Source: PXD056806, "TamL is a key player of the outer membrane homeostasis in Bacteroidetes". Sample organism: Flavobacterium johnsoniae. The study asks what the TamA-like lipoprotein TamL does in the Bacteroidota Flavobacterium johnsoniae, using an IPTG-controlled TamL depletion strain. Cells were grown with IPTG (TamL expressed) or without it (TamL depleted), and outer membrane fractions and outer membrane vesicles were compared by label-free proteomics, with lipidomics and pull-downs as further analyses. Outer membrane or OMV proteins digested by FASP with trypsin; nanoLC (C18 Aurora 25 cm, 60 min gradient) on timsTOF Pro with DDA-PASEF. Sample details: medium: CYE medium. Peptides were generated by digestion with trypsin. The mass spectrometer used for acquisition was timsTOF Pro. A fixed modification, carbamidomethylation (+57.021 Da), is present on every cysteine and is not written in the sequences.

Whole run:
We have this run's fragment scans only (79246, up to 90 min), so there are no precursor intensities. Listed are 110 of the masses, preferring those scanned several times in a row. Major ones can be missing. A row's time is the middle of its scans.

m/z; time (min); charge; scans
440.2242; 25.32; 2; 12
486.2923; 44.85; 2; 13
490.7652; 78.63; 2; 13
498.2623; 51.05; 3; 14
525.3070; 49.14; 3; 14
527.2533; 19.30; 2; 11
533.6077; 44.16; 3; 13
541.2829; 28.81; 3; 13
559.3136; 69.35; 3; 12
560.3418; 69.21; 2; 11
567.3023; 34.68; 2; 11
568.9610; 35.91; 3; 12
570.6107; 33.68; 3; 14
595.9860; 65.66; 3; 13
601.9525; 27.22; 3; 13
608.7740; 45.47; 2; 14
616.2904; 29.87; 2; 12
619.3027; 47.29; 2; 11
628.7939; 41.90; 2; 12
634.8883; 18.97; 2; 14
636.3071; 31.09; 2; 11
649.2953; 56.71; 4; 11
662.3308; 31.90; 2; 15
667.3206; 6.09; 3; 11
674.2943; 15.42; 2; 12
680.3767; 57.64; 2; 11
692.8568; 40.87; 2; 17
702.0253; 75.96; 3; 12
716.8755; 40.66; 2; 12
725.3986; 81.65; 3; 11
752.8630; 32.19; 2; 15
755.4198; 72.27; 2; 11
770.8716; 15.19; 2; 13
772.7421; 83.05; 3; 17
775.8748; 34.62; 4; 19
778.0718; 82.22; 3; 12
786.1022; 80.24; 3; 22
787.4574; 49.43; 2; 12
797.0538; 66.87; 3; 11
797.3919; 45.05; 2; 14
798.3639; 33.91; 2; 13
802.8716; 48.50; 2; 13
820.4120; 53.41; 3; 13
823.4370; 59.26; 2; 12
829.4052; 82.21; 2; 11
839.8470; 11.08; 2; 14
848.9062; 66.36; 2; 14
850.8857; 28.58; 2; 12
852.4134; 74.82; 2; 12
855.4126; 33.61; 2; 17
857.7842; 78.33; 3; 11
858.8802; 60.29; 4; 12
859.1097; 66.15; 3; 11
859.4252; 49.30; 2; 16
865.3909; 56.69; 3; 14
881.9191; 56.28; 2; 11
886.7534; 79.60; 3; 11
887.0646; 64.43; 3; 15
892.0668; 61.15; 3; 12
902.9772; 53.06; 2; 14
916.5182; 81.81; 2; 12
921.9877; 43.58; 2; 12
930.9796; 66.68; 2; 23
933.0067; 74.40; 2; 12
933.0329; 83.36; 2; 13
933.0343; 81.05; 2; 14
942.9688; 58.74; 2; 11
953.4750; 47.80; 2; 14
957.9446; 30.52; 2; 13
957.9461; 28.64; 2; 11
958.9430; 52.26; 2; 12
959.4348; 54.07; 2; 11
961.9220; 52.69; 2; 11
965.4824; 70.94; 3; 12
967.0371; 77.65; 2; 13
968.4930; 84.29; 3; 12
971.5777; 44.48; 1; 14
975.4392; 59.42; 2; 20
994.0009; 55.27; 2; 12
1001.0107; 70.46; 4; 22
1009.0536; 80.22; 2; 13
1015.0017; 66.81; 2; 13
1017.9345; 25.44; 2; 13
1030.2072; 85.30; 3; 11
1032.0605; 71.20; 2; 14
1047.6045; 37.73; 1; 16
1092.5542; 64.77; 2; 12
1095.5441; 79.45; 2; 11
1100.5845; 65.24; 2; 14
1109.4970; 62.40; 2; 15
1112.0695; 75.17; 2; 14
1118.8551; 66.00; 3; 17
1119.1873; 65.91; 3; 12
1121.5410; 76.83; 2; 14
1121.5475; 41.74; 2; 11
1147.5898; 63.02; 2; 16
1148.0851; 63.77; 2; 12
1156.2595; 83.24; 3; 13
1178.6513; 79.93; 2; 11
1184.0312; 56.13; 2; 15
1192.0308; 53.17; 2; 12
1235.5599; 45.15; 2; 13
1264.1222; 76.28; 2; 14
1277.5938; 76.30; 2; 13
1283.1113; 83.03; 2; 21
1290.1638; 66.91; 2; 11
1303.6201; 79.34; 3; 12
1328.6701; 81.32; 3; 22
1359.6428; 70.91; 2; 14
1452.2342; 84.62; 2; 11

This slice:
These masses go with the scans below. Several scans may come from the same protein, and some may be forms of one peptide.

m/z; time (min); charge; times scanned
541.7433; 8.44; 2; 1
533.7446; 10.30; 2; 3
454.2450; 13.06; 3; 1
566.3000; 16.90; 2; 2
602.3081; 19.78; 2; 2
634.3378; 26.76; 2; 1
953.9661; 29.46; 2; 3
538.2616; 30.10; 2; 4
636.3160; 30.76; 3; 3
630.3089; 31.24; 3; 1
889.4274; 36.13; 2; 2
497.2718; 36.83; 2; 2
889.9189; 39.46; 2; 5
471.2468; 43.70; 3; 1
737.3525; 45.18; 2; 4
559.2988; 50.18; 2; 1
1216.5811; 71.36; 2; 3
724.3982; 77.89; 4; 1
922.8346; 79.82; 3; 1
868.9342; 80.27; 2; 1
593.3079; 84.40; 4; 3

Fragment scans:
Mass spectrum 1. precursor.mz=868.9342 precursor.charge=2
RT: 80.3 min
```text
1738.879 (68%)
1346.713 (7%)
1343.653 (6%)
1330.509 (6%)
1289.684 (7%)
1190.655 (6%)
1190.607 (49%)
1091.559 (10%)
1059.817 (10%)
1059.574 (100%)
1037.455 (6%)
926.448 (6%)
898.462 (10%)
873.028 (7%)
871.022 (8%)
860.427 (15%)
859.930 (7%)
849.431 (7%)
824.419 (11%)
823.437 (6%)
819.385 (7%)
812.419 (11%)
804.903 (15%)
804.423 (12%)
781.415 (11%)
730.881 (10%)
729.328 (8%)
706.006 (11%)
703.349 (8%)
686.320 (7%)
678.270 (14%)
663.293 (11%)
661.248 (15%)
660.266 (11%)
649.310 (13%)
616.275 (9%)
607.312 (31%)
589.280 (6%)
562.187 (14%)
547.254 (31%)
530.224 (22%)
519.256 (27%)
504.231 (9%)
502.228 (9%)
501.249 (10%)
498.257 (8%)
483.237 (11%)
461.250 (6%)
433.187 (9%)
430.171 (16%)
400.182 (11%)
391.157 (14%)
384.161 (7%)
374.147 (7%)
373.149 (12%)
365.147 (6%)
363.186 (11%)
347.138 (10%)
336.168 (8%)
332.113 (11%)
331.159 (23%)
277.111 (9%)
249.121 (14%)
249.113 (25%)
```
Peptide: EFNGVMPLEIMIDTK - 0.99
Ions assigned:
249.121	a2
363.186	y3
373.149	b3-H2O
391.157	b3
430.171	b4-H2O
519.256	a5
530.224	b5-NH3
547.254	b5
607.312	y5
730.881	y13++
804.423	y14++
849.431	y7
859.930	p-H2O++
860.427	p-NH3++
1059.574	y9
1190.607	y10
1289.684	y11
1346.713	y12

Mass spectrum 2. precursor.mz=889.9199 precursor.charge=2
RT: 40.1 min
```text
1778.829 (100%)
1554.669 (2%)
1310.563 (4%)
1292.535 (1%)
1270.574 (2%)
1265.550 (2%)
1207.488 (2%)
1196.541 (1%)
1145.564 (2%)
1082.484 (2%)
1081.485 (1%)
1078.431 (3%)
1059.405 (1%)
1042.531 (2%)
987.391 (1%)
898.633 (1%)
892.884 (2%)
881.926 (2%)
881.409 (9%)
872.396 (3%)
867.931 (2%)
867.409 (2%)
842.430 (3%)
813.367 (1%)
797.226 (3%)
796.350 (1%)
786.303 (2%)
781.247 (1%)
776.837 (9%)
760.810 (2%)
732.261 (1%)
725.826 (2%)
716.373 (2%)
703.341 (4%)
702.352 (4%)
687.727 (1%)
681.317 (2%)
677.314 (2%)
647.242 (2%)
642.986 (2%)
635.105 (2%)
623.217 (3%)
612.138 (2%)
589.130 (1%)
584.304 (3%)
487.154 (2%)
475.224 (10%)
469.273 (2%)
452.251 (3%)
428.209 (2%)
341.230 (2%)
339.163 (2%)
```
Peptide: LIGGQN[Deamidated]NDTYNIENGR - 0.80; LIGGQNN[Deamidated]DTYNIENGR - 0.05
Ions assigned for the first candidate:
452.251	b5-NH3
469.273	b5
475.224	y4
584.304	b6
681.317	b7-NH3
702.352	y6
776.837	y14++
796.350	b8-NH3
813.367	b8
881.409	p-NH3++
1081.485	y9
1292.535	y11-H2O
1310.563	y11
1778.829	p

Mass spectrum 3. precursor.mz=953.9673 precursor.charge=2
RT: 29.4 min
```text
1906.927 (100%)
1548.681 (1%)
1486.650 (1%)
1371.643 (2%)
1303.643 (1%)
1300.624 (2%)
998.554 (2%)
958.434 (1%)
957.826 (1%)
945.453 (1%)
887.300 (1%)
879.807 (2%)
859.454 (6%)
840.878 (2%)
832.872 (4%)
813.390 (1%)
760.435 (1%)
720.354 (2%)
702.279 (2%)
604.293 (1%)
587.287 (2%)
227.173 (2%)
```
Peptide: no confident match

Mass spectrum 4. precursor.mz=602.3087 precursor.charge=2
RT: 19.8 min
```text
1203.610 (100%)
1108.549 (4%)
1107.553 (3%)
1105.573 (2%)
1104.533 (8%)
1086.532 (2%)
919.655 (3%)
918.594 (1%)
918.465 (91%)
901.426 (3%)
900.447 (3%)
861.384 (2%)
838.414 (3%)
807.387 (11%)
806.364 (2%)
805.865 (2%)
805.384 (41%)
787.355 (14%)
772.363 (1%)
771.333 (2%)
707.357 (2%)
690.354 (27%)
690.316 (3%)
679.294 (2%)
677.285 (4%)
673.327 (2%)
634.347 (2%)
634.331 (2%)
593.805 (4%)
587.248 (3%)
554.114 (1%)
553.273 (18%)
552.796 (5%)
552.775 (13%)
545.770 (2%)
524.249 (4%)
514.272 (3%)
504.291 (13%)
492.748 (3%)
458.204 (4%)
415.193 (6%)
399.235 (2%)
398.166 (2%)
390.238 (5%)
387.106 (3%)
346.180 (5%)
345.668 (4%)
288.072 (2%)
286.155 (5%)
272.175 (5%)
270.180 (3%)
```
Peptide: VWLDGENSRK - 0.99
Ions assigned:
286.155	b2
390.238	y3
399.235	b3
504.291	y4
514.272	b4
552.775	y9++
553.273	b5-H2O
593.805	p-NH3++
673.327	y6-NH3
690.354	y6
787.355	y7-H2O
805.384	y7
900.447	y8-H2O
901.426	y8-NH3
918.465	y8
1086.532	y9-H2O
1104.533	y9
1203.610	p

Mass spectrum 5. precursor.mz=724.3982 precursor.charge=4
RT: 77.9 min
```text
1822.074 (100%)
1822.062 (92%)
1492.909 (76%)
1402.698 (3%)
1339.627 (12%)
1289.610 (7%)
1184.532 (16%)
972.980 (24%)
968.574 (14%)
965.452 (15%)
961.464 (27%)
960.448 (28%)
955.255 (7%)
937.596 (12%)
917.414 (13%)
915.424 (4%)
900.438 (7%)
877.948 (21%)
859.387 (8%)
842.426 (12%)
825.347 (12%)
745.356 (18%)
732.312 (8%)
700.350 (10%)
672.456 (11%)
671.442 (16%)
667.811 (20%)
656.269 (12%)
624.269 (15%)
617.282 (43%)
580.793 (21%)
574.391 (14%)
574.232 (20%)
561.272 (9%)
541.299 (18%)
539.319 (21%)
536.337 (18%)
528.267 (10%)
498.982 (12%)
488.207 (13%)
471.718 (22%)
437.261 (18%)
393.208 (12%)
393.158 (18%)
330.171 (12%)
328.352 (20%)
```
Peptide: KMDELQNTISEIPELAKPVSVVNLVK - 0.90
Ions assigned:
471.718	b8-H2O++
528.267	b9-H2O++
539.319	int(PELAK)
580.793	b10++
671.442	y6
745.356	b6
859.387	b7
960.448	b8
1289.610	b11
1402.698	b12
1492.909	y14
1822.074	y17

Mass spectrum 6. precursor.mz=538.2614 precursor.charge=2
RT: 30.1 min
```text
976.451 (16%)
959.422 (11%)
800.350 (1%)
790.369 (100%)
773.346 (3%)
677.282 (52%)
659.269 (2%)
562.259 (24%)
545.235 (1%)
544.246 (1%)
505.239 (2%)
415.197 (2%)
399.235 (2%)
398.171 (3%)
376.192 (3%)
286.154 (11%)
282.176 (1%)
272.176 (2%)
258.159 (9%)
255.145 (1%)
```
Relative to scan 4, this peptide measures about 128.09 Da lighter. The peaks in common include that scan's b2 and b3. Moved by the same mass: scan 4's y4 to 376.192 (y3 here), y6 to 562.259 (y5 here), y7 to 677.282 (y6 here), y8 to 790.369 (y7 here), y9 to 976.451 (y8 here).
Peptide: VWLDGENSR - 0.99
Ions assigned:
258.159	a2
286.154	b2
376.192	y3
399.235	b3
415.197	int(WLD)
505.239	y4
544.246	y5-H2O
545.235	y5-NH3
562.259	y5
659.269	y6-H2O
677.282	y6
773.346	y7-NH3
790.369	y7
959.422	y8-NH3
976.451	y8

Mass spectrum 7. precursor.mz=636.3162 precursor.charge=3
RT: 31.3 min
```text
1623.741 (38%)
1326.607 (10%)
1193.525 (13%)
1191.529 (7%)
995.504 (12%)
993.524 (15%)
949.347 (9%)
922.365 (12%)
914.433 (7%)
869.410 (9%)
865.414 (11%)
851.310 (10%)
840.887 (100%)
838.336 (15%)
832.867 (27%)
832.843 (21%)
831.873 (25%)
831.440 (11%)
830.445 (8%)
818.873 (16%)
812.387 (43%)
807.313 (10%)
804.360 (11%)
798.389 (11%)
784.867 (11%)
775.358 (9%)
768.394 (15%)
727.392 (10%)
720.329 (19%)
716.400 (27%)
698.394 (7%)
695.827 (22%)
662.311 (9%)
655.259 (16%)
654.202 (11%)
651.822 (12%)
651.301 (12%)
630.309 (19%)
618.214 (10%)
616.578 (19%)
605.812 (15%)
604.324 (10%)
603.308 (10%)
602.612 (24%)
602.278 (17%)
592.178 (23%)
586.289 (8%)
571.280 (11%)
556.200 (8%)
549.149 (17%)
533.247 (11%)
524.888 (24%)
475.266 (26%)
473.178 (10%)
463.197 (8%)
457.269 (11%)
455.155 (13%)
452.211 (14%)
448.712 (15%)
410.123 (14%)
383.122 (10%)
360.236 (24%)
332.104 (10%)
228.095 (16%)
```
Peptide: LIGGQN[Deamidated]NDTYNIENGRK - 0.45; LIGGQ[Deamidated]NNDTYNIENGRK - 0.20; LIGGQNN[Deamidated]DTYNIENGRK - 0.05
Ions assigned for the first candidate:
360.236	y3
586.289	y5-NH3
630.309	p-H2O+++
662.311	y11++
698.394	y6-H2O
716.400	y6
775.358	y13-NH3++
812.387	y14++
830.445	y7
831.873	y15-H2O++
840.887	y15++
914.433	b9
993.524	y8
1191.529	b11
1623.741	y14

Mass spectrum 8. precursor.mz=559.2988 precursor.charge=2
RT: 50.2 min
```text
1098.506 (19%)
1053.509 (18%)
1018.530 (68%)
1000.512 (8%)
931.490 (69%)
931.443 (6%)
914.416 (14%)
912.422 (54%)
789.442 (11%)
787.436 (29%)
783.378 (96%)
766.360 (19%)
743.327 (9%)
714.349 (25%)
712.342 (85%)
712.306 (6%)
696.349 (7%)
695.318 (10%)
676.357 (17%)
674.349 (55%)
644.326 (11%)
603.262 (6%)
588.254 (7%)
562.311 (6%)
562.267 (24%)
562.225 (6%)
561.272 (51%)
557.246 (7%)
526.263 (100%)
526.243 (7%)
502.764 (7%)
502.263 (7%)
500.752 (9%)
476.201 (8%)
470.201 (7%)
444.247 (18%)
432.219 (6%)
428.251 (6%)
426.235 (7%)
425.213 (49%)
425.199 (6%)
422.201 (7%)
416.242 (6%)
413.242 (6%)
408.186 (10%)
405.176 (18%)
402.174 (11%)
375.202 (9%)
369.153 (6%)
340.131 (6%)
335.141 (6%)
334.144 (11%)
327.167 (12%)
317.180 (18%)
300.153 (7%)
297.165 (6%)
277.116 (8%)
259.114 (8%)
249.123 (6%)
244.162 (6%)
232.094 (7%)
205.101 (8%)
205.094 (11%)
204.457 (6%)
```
Peptide: VSGSLIGEMPK - 0.99
Ions assigned:
232.094	int(SGS)
244.162	y2
300.153	int(IGE)
375.202	y3
426.235	b5-H2O
444.247	b5
500.752	y10-H2O++
561.272	y5
674.349	y6
787.436	y7
931.490	y9
1000.512	y10-H2O
1018.530	y10
Probable second peptide in the scan: GFEAWTSYR, 2+, precursor 558.76. Ions: b4 405.176, y3 425.213, y4 526.263, y5 712.342, y6 783.378, y7 912.422

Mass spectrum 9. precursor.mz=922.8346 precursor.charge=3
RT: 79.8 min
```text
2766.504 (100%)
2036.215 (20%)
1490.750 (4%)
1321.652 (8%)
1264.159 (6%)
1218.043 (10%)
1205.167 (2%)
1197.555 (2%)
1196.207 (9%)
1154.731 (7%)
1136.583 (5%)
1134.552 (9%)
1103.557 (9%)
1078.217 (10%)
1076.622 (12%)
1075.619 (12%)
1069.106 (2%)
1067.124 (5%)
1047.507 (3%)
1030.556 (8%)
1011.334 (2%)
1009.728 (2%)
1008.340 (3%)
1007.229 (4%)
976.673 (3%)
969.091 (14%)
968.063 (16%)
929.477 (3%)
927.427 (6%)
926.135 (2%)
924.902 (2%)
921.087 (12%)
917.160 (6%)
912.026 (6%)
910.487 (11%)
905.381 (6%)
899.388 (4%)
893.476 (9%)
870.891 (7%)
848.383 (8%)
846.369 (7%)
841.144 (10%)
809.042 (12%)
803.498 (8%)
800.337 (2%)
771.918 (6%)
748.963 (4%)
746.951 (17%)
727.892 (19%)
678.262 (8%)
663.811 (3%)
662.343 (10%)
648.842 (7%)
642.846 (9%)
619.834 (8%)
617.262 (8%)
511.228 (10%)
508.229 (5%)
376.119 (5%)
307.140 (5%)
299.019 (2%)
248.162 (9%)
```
Peptide: MDELQNTISEIPELAKPVSVVNLVK - 0.90
Ions assigned:
376.119	b3
617.262	b5
746.951	y14++
803.498	y15++
917.160	p-NH3+++
927.427	b8-H2O
968.063	y18++
1067.124	y20-NH3++
1075.619	y20++
1196.207	y22++
2036.215	y19
2766.504	p

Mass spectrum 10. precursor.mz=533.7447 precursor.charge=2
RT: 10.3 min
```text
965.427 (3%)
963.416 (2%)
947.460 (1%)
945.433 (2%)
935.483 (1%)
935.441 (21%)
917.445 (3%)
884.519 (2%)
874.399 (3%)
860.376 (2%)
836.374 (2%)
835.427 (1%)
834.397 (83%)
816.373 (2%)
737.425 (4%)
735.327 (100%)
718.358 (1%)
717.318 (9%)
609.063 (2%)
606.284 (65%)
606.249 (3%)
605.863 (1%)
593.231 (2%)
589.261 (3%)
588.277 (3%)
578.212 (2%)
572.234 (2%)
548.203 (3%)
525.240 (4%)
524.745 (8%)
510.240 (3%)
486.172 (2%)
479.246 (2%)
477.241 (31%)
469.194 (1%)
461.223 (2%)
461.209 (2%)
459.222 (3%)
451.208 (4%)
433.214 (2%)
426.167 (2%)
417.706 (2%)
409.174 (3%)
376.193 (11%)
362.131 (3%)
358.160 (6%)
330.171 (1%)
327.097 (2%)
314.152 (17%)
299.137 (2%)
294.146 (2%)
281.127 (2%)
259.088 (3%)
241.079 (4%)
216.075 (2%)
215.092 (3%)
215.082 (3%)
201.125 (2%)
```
Peptide: MTVEETSNR - 0.99
Ions assigned:
201.125	int(TV)
215.082	b2-H2O
314.152	b3-H2O
358.160	int(VEE)
376.193	y3
417.706	y7++
433.214	a4
459.222	y8-H2O++
461.209	b4
477.241	y4
524.745	p-H2O++
525.240	p-NH3++
572.234	b5-H2O
588.277	y5-H2O
589.261	y5-NH3
606.284	y5
717.318	y6-H2O
735.327	y6
834.397	y7
935.441	y8

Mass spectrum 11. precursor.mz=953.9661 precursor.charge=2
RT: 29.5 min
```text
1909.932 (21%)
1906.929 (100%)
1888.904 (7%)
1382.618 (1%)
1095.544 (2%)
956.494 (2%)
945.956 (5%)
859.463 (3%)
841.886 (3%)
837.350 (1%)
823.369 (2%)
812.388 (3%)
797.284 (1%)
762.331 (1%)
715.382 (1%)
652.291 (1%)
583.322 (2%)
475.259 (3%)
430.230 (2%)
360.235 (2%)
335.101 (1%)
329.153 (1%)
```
Peptide: LIGGQNNDTYNIEN[Deamidated]GRK - 0.85
Ions assigned:
360.235	y3
475.259	y4
583.322	b6
812.388	b8
1095.544	y9
1906.929	p

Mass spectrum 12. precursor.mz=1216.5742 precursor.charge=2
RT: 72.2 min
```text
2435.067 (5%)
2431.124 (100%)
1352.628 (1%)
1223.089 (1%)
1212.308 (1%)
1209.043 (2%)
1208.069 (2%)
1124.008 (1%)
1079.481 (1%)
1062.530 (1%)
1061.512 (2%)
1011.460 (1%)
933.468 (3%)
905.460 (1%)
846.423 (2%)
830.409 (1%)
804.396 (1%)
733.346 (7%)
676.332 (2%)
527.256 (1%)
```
Peptide: AILNN[Deamidated]NYEFYQGASLGGDTDLR - 0.30; AILN[Deamidated]NNYEFYQGASLGGDTDLR - 0.25; AILNNN[Deamidated]YEFYQGASLGGDTDLR - 0.25
Ions assigned for the first candidate:
676.332	y6
733.346	y7
804.396	b7
846.423	y8
933.468	y9
1061.512	y11
1208.069	p-NH3++
1352.628	y13

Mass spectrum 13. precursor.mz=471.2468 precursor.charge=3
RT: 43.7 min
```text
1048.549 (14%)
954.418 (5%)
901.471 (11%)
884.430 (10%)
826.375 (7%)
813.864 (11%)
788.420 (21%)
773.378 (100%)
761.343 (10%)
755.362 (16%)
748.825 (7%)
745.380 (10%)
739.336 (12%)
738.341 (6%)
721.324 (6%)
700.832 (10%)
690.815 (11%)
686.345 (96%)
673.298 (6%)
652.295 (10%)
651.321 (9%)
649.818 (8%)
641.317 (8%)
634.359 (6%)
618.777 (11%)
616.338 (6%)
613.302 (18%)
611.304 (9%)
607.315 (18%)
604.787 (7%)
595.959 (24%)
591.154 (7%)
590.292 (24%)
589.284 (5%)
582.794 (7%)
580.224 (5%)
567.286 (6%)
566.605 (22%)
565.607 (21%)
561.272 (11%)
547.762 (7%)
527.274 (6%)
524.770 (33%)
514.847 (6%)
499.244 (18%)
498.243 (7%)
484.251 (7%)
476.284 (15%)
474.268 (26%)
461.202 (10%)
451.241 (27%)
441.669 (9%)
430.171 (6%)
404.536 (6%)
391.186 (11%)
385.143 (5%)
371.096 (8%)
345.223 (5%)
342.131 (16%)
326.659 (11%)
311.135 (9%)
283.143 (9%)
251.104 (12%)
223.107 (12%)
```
Peptide: ISYFKSPDEIGR - 0.99
Ions assigned:
223.107	int(SY-CO)
251.104	int(SY)
342.131	int(PDE)
345.223	y3
404.536	y10+++
451.241	y8++
474.268	y4
524.770	y9++
589.284	y5
641.317	y11-NH3++
649.818	y11++
686.345	y6
755.362	y7-H2O
773.378	y7
884.430	y8-NH3
901.471	y8
1048.549	y9

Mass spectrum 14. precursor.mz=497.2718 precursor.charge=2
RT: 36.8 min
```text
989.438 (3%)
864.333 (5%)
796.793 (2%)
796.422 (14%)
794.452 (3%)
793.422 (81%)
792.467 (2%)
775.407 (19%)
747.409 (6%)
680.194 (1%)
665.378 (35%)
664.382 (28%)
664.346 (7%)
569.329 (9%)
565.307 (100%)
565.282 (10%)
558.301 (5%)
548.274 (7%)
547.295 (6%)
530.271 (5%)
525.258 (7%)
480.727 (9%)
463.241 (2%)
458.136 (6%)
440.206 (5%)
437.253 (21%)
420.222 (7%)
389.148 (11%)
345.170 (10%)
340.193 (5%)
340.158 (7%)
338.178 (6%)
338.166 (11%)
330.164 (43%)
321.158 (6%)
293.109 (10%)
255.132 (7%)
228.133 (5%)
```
Peptide: SIEVQVYR - 0.99
Ions assigned:
228.133	int(VQ)
321.158	y2-NH3
330.164	b3
338.178	y2
420.222	y3-NH3
437.253	y3
547.295	y4-H2O
548.274	y4-NH3
565.307	y4
664.382	y5
775.407	y6-H2O
793.422	y6

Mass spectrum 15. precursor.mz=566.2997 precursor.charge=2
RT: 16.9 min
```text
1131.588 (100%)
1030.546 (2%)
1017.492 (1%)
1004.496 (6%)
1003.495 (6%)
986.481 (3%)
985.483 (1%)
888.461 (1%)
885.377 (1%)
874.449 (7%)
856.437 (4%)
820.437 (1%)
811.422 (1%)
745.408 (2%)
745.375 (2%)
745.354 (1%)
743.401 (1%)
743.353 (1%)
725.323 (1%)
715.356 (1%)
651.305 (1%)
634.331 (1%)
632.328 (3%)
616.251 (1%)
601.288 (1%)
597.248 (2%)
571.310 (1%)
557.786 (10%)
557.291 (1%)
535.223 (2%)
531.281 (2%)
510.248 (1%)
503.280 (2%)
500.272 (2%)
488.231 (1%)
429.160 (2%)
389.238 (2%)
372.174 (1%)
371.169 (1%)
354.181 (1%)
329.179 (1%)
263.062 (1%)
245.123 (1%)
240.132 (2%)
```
Peptide: KEELENLEK - 0.99
Ions assigned:
240.132	b2-H2O
372.174	int(EEL)
389.238	y3
500.272	b4
503.280	y4
557.291	p-H2O++
557.786	p-NH3++
632.328	y5
715.356	a6
743.353	b6
745.408	y6
856.437	b7
874.449	y7
985.483	b8
1003.495	y8
1004.496	y8 13C
1131.588	p

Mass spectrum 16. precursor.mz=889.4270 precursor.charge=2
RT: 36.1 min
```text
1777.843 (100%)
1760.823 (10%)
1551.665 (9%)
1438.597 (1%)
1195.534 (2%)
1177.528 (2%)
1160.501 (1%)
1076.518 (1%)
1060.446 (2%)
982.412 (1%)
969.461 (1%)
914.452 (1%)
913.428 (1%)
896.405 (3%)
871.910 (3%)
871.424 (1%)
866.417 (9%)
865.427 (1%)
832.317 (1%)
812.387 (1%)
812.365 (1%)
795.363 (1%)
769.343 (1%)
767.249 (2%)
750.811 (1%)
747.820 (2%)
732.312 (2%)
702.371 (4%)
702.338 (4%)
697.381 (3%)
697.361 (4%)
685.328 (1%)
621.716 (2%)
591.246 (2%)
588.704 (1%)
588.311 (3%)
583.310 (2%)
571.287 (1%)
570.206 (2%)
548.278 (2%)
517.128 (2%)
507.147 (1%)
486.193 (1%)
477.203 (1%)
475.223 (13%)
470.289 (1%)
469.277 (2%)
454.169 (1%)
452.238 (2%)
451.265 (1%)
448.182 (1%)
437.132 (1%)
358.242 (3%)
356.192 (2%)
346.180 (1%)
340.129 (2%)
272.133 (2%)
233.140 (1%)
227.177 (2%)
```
Compared with scan 11, the neutral mass is about 129.08 Da lighter. Shared peaks include that scan's b6 and b8. Shifted by that mass: scan 11's y4 to 346.180 (y3 here).
Peptide: LIGGQNNDTYNIENGR - 0.99
Ions assigned:
227.177	b2
346.180	y3
356.192	int(IGGQ)
451.265	b5-H2O
469.277	b5
475.223	y4
571.287	y5-NH3
583.310	b6
588.311	y5
685.328	y6-NH3
697.361	b7
747.820	y13++
795.363	b8-NH3
812.387	b8
865.427	y7
896.405	b9-NH3
913.428	b9
1076.518	b10
1177.528	y10-H2O
1195.534	y10
1551.665	y14
1777.843	p

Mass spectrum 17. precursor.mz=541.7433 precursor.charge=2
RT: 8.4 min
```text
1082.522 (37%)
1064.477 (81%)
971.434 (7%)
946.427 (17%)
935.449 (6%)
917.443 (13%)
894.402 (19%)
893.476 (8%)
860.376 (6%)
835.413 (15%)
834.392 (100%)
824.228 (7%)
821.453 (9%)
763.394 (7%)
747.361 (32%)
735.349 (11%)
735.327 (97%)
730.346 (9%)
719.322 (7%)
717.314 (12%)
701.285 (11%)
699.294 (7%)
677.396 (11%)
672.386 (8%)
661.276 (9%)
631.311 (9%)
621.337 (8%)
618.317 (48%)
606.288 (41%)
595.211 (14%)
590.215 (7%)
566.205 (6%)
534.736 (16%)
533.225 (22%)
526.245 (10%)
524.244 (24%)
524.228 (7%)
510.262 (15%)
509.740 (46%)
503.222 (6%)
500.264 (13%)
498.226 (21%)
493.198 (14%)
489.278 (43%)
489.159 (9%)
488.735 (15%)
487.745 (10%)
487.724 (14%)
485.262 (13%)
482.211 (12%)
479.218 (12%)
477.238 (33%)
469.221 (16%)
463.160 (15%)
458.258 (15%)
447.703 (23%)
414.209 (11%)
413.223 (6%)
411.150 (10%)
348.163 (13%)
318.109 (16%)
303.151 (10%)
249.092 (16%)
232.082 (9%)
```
Compared with scan 10, the neutral mass is about 16.00 Da heavier. Recurring here: scan 10's y4, y5, y6, y7 and y8.
Peptide: M[Oxidation]TVEETSNR - 0.99
Ions assigned:
249.092	b2
348.163	b3
477.238	y4
533.225	p-NH3++
606.288	y5
717.314	y6-H2O
735.327	y6
834.392	y7
917.443	y8-H2O
935.449	y8

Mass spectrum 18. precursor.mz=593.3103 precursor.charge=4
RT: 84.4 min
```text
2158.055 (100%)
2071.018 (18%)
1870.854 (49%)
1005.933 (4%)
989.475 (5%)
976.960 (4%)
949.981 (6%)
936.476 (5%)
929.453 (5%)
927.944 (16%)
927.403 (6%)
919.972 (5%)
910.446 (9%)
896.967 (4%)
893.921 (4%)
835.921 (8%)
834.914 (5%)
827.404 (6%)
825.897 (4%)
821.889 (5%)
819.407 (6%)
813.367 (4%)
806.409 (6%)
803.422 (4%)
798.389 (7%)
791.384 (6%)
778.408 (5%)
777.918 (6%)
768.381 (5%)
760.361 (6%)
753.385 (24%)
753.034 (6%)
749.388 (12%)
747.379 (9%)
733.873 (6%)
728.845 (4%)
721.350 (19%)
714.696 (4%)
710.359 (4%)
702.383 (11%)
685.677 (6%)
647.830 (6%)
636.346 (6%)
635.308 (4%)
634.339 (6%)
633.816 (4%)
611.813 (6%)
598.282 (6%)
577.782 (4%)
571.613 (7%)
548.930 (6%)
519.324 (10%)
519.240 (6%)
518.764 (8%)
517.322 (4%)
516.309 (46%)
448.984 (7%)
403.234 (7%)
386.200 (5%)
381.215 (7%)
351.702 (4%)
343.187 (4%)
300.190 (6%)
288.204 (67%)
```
Peptide: no confident match

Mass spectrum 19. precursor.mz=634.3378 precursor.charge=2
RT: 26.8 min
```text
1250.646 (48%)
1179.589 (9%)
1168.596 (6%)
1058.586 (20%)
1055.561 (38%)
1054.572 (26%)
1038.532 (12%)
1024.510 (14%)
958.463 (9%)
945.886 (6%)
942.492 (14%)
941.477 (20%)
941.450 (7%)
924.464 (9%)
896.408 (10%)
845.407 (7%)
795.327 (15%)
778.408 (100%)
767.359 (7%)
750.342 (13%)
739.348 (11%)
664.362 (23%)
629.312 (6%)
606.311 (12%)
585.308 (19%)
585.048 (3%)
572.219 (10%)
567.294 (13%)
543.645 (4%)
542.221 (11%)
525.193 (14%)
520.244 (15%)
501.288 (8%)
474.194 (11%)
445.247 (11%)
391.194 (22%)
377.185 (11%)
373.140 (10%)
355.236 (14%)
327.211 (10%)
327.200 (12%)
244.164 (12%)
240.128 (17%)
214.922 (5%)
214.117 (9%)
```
Peptide: VNLYNYEKPK - 0.99
Ions assigned:
214.117	b2
244.164	y2
327.200	b3
355.236	y3-NH3
391.194	int(NLY)
664.362	y5
750.342	b6-NH3
767.359	b6
778.408	y6
896.408	b7
941.477	y7
1024.510	b8
1054.572	y8
1168.596	y9

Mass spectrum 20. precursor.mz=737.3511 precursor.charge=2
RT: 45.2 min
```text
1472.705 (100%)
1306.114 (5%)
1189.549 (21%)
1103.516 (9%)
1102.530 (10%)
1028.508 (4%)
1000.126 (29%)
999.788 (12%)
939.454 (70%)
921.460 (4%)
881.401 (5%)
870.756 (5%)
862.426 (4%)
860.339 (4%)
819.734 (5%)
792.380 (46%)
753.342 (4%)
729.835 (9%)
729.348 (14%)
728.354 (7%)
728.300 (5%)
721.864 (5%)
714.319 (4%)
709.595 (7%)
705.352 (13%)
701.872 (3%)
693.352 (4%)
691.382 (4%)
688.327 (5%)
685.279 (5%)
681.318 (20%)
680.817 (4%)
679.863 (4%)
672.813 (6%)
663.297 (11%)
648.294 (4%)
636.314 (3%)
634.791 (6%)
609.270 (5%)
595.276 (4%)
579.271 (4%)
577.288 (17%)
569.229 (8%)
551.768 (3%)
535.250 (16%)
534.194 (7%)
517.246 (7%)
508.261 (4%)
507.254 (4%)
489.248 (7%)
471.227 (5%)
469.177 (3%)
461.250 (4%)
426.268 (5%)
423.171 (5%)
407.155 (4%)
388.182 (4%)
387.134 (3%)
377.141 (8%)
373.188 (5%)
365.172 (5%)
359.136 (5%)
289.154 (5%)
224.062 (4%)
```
Peptide: LGNSYFSQSSDLR - 0.99
Ions assigned:
388.182	y7-NH3++
507.254	a5
517.246	b5-H2O
535.250	b5
551.768	y9++
577.288	y5
595.276	y10++
680.817	y12++
688.327	y6-NH3
705.352	y6
728.354	p-H2O++
792.380	y7
921.460	y8-H2O
939.454	y8
1102.530	y9
1189.549	y10

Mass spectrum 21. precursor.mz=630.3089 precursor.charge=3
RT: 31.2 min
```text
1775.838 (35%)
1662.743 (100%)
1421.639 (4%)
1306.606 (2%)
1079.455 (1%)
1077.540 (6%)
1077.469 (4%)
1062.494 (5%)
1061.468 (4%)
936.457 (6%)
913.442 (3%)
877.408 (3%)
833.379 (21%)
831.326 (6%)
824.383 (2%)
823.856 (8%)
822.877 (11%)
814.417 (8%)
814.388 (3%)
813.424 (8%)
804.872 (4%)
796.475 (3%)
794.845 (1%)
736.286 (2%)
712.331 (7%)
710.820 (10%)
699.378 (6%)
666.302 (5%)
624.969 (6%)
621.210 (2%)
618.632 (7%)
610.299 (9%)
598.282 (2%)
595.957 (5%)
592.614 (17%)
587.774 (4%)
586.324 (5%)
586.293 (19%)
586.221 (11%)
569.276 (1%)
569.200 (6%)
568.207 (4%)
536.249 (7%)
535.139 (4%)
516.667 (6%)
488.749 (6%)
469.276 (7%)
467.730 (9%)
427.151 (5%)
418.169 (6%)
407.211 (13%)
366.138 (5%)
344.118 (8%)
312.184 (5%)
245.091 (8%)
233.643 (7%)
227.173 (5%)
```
Relative to scan 16, this peptide measures about 111.07 Da heavier. Shared peaks include that scan's b2, b5 and b9. Shifted by that mass: scan 16's y4 to 586.293 (y5 here), y5 to 699.378 (y6 here), y10 to 1306.606 (y11 here), y14 to 1662.743 (y15 here).
Peptide: LIGGQNNDTYNIEN[Ammonia-loss]GRK - 0.70
Ions assigned:
227.173	b2
344.118	int(NND)
407.211	y7++
469.276	b5
488.749	y8++
569.276	y5-NH3
586.293	y5
587.774	y10-H2O++
592.614	y16+++
699.378	y6
710.820	y12++
794.845	y14-NH3++
813.424	y7
822.877	y15-H2O++
913.442	b9
1077.540	y9
1306.606	y11
1662.743	y15
1775.838	y16

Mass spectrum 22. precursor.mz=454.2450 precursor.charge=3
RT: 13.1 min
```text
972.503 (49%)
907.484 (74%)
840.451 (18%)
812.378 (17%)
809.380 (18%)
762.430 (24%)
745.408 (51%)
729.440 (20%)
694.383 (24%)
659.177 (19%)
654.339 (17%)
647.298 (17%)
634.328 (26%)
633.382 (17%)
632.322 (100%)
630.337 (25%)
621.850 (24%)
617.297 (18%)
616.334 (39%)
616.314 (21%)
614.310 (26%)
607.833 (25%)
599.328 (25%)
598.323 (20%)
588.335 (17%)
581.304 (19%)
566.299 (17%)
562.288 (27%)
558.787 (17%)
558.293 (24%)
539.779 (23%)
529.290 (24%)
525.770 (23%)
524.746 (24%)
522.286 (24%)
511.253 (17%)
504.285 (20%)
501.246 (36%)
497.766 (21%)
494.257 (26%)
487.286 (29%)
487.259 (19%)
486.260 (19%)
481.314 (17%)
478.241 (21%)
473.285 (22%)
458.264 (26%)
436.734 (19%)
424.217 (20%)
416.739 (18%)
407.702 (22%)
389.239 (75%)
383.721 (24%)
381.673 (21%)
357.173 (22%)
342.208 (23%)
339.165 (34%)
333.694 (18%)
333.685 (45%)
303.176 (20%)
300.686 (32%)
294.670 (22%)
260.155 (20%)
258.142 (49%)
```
Against scan 15, the neutral mass is about 229.13 Da heavier. The peaks in common include scan 15's y3, y5 and y6. Moved by the same mass: scan 15's b6 to 972.503 (b8 here).
Peptide: TKKEELENLEK - 0.90
Ions assigned:
258.142	y2-H2O
389.239	y3
478.241	b8-NH3++
486.260	y4-NH3
487.286	b4
566.299	y9++
588.335	a5
598.323	b5-H2O
614.310	y5-H2O
616.334	b5
630.337	y10++
632.322	y5
745.408	y6
840.451	b7-H2O
972.503	b8

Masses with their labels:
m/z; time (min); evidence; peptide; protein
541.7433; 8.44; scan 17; M[Oxidation]TVEETSNR; Metallophosphoesterase (A5FA43)
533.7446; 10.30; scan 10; MTVEETSNR; Metallophosphoesterase (A5FA43)
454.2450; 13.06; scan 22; TKKEELENLEK; Exporter of the RND superfamily-like protein (A5FME4)
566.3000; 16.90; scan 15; KEELENLEK; Exporter of the RND superfamily-like protein (A5FME4)
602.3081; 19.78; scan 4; VWLDGENSRK; Metallophosphoesterase (A5FA43)
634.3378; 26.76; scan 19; VNLYNYEKPK; Metallophosphoesterase (A5FA43)
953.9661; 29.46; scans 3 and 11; LIGGQNNDTYNIEN[Deamidated]GRK; Metallophosphoesterase (A5FA43)
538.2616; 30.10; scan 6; VWLDGENSR; Metallophosphoesterase (A5FA43)
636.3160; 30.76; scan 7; LIGGQN[Deamidated]NDTYNIENGRK (only a guess); Metallophosphoesterase (A5FA43), if the peptide is right
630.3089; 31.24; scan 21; LIGGQNNDTYNIEN[Ammonia-loss]GRK (uncertain); Metallophosphoesterase (A5FA43), if the peptide is right
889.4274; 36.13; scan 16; LIGGQNNDTYNIENGR; Metallophosphoesterase (A5FA43)
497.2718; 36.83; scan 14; SIEVQVYR; Metallophosphoesterase (A5FA43)
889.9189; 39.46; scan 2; LIGGQN[Deamidated]NDTYNIENGR (site uncertain); Metallophosphoesterase (A5FA43)
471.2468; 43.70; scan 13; ISYFKSPDEIGR; Metallophosphoesterase (A5FA43)
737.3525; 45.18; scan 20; LGNSYFSQSSDLR; Metallophosphoesterase (A5FA43)
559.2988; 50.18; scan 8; VSGSLIGEMPK; Exporter of the RND superfamily-like protein (A5FME4)
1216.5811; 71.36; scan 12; AILNN[Deamidated]NYEFYQGASLGGDTDLR (only a guess); Metallophosphoesterase (A5FA43), if the peptide is right
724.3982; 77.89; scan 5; KMDELQNTISEIPELAKPVSVVNLVK; Exporter of the RND superfamily-like protein (A5FME4)
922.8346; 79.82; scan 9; MDELQNTISEIPELAKPVSVVNLVK; Exporter of the RND superfamily-like protein (A5FME4)
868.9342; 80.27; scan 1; EFNGVMPLEIMIDTK; Exporter of the RND superfamily-like protein (A5FME4)
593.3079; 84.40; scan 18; unknown; -

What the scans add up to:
- Scans 1, 5, 8, 9, 15 and 22: 6 peptides of Exporter of the RND superfamily-like protein (Fjoh_0581, A5FME4). These scans cover residues 436-446, 460-474, 487-512 and 778-788 of its 788 residues.
- Scans 2, 4, 6, 10, 11, 13, 14, 16, 17, 19 and 20: 9 peptides of Metallophosphoesterase (Fjoh_4929, A5FA43). These scans cover residues 787-794, 841-857, 886-895, 1030-1038, 1155-1167, 1193-1202 and 1223-1234 of its 1243 residues. Scans 7, 12 and 21 may belong here too.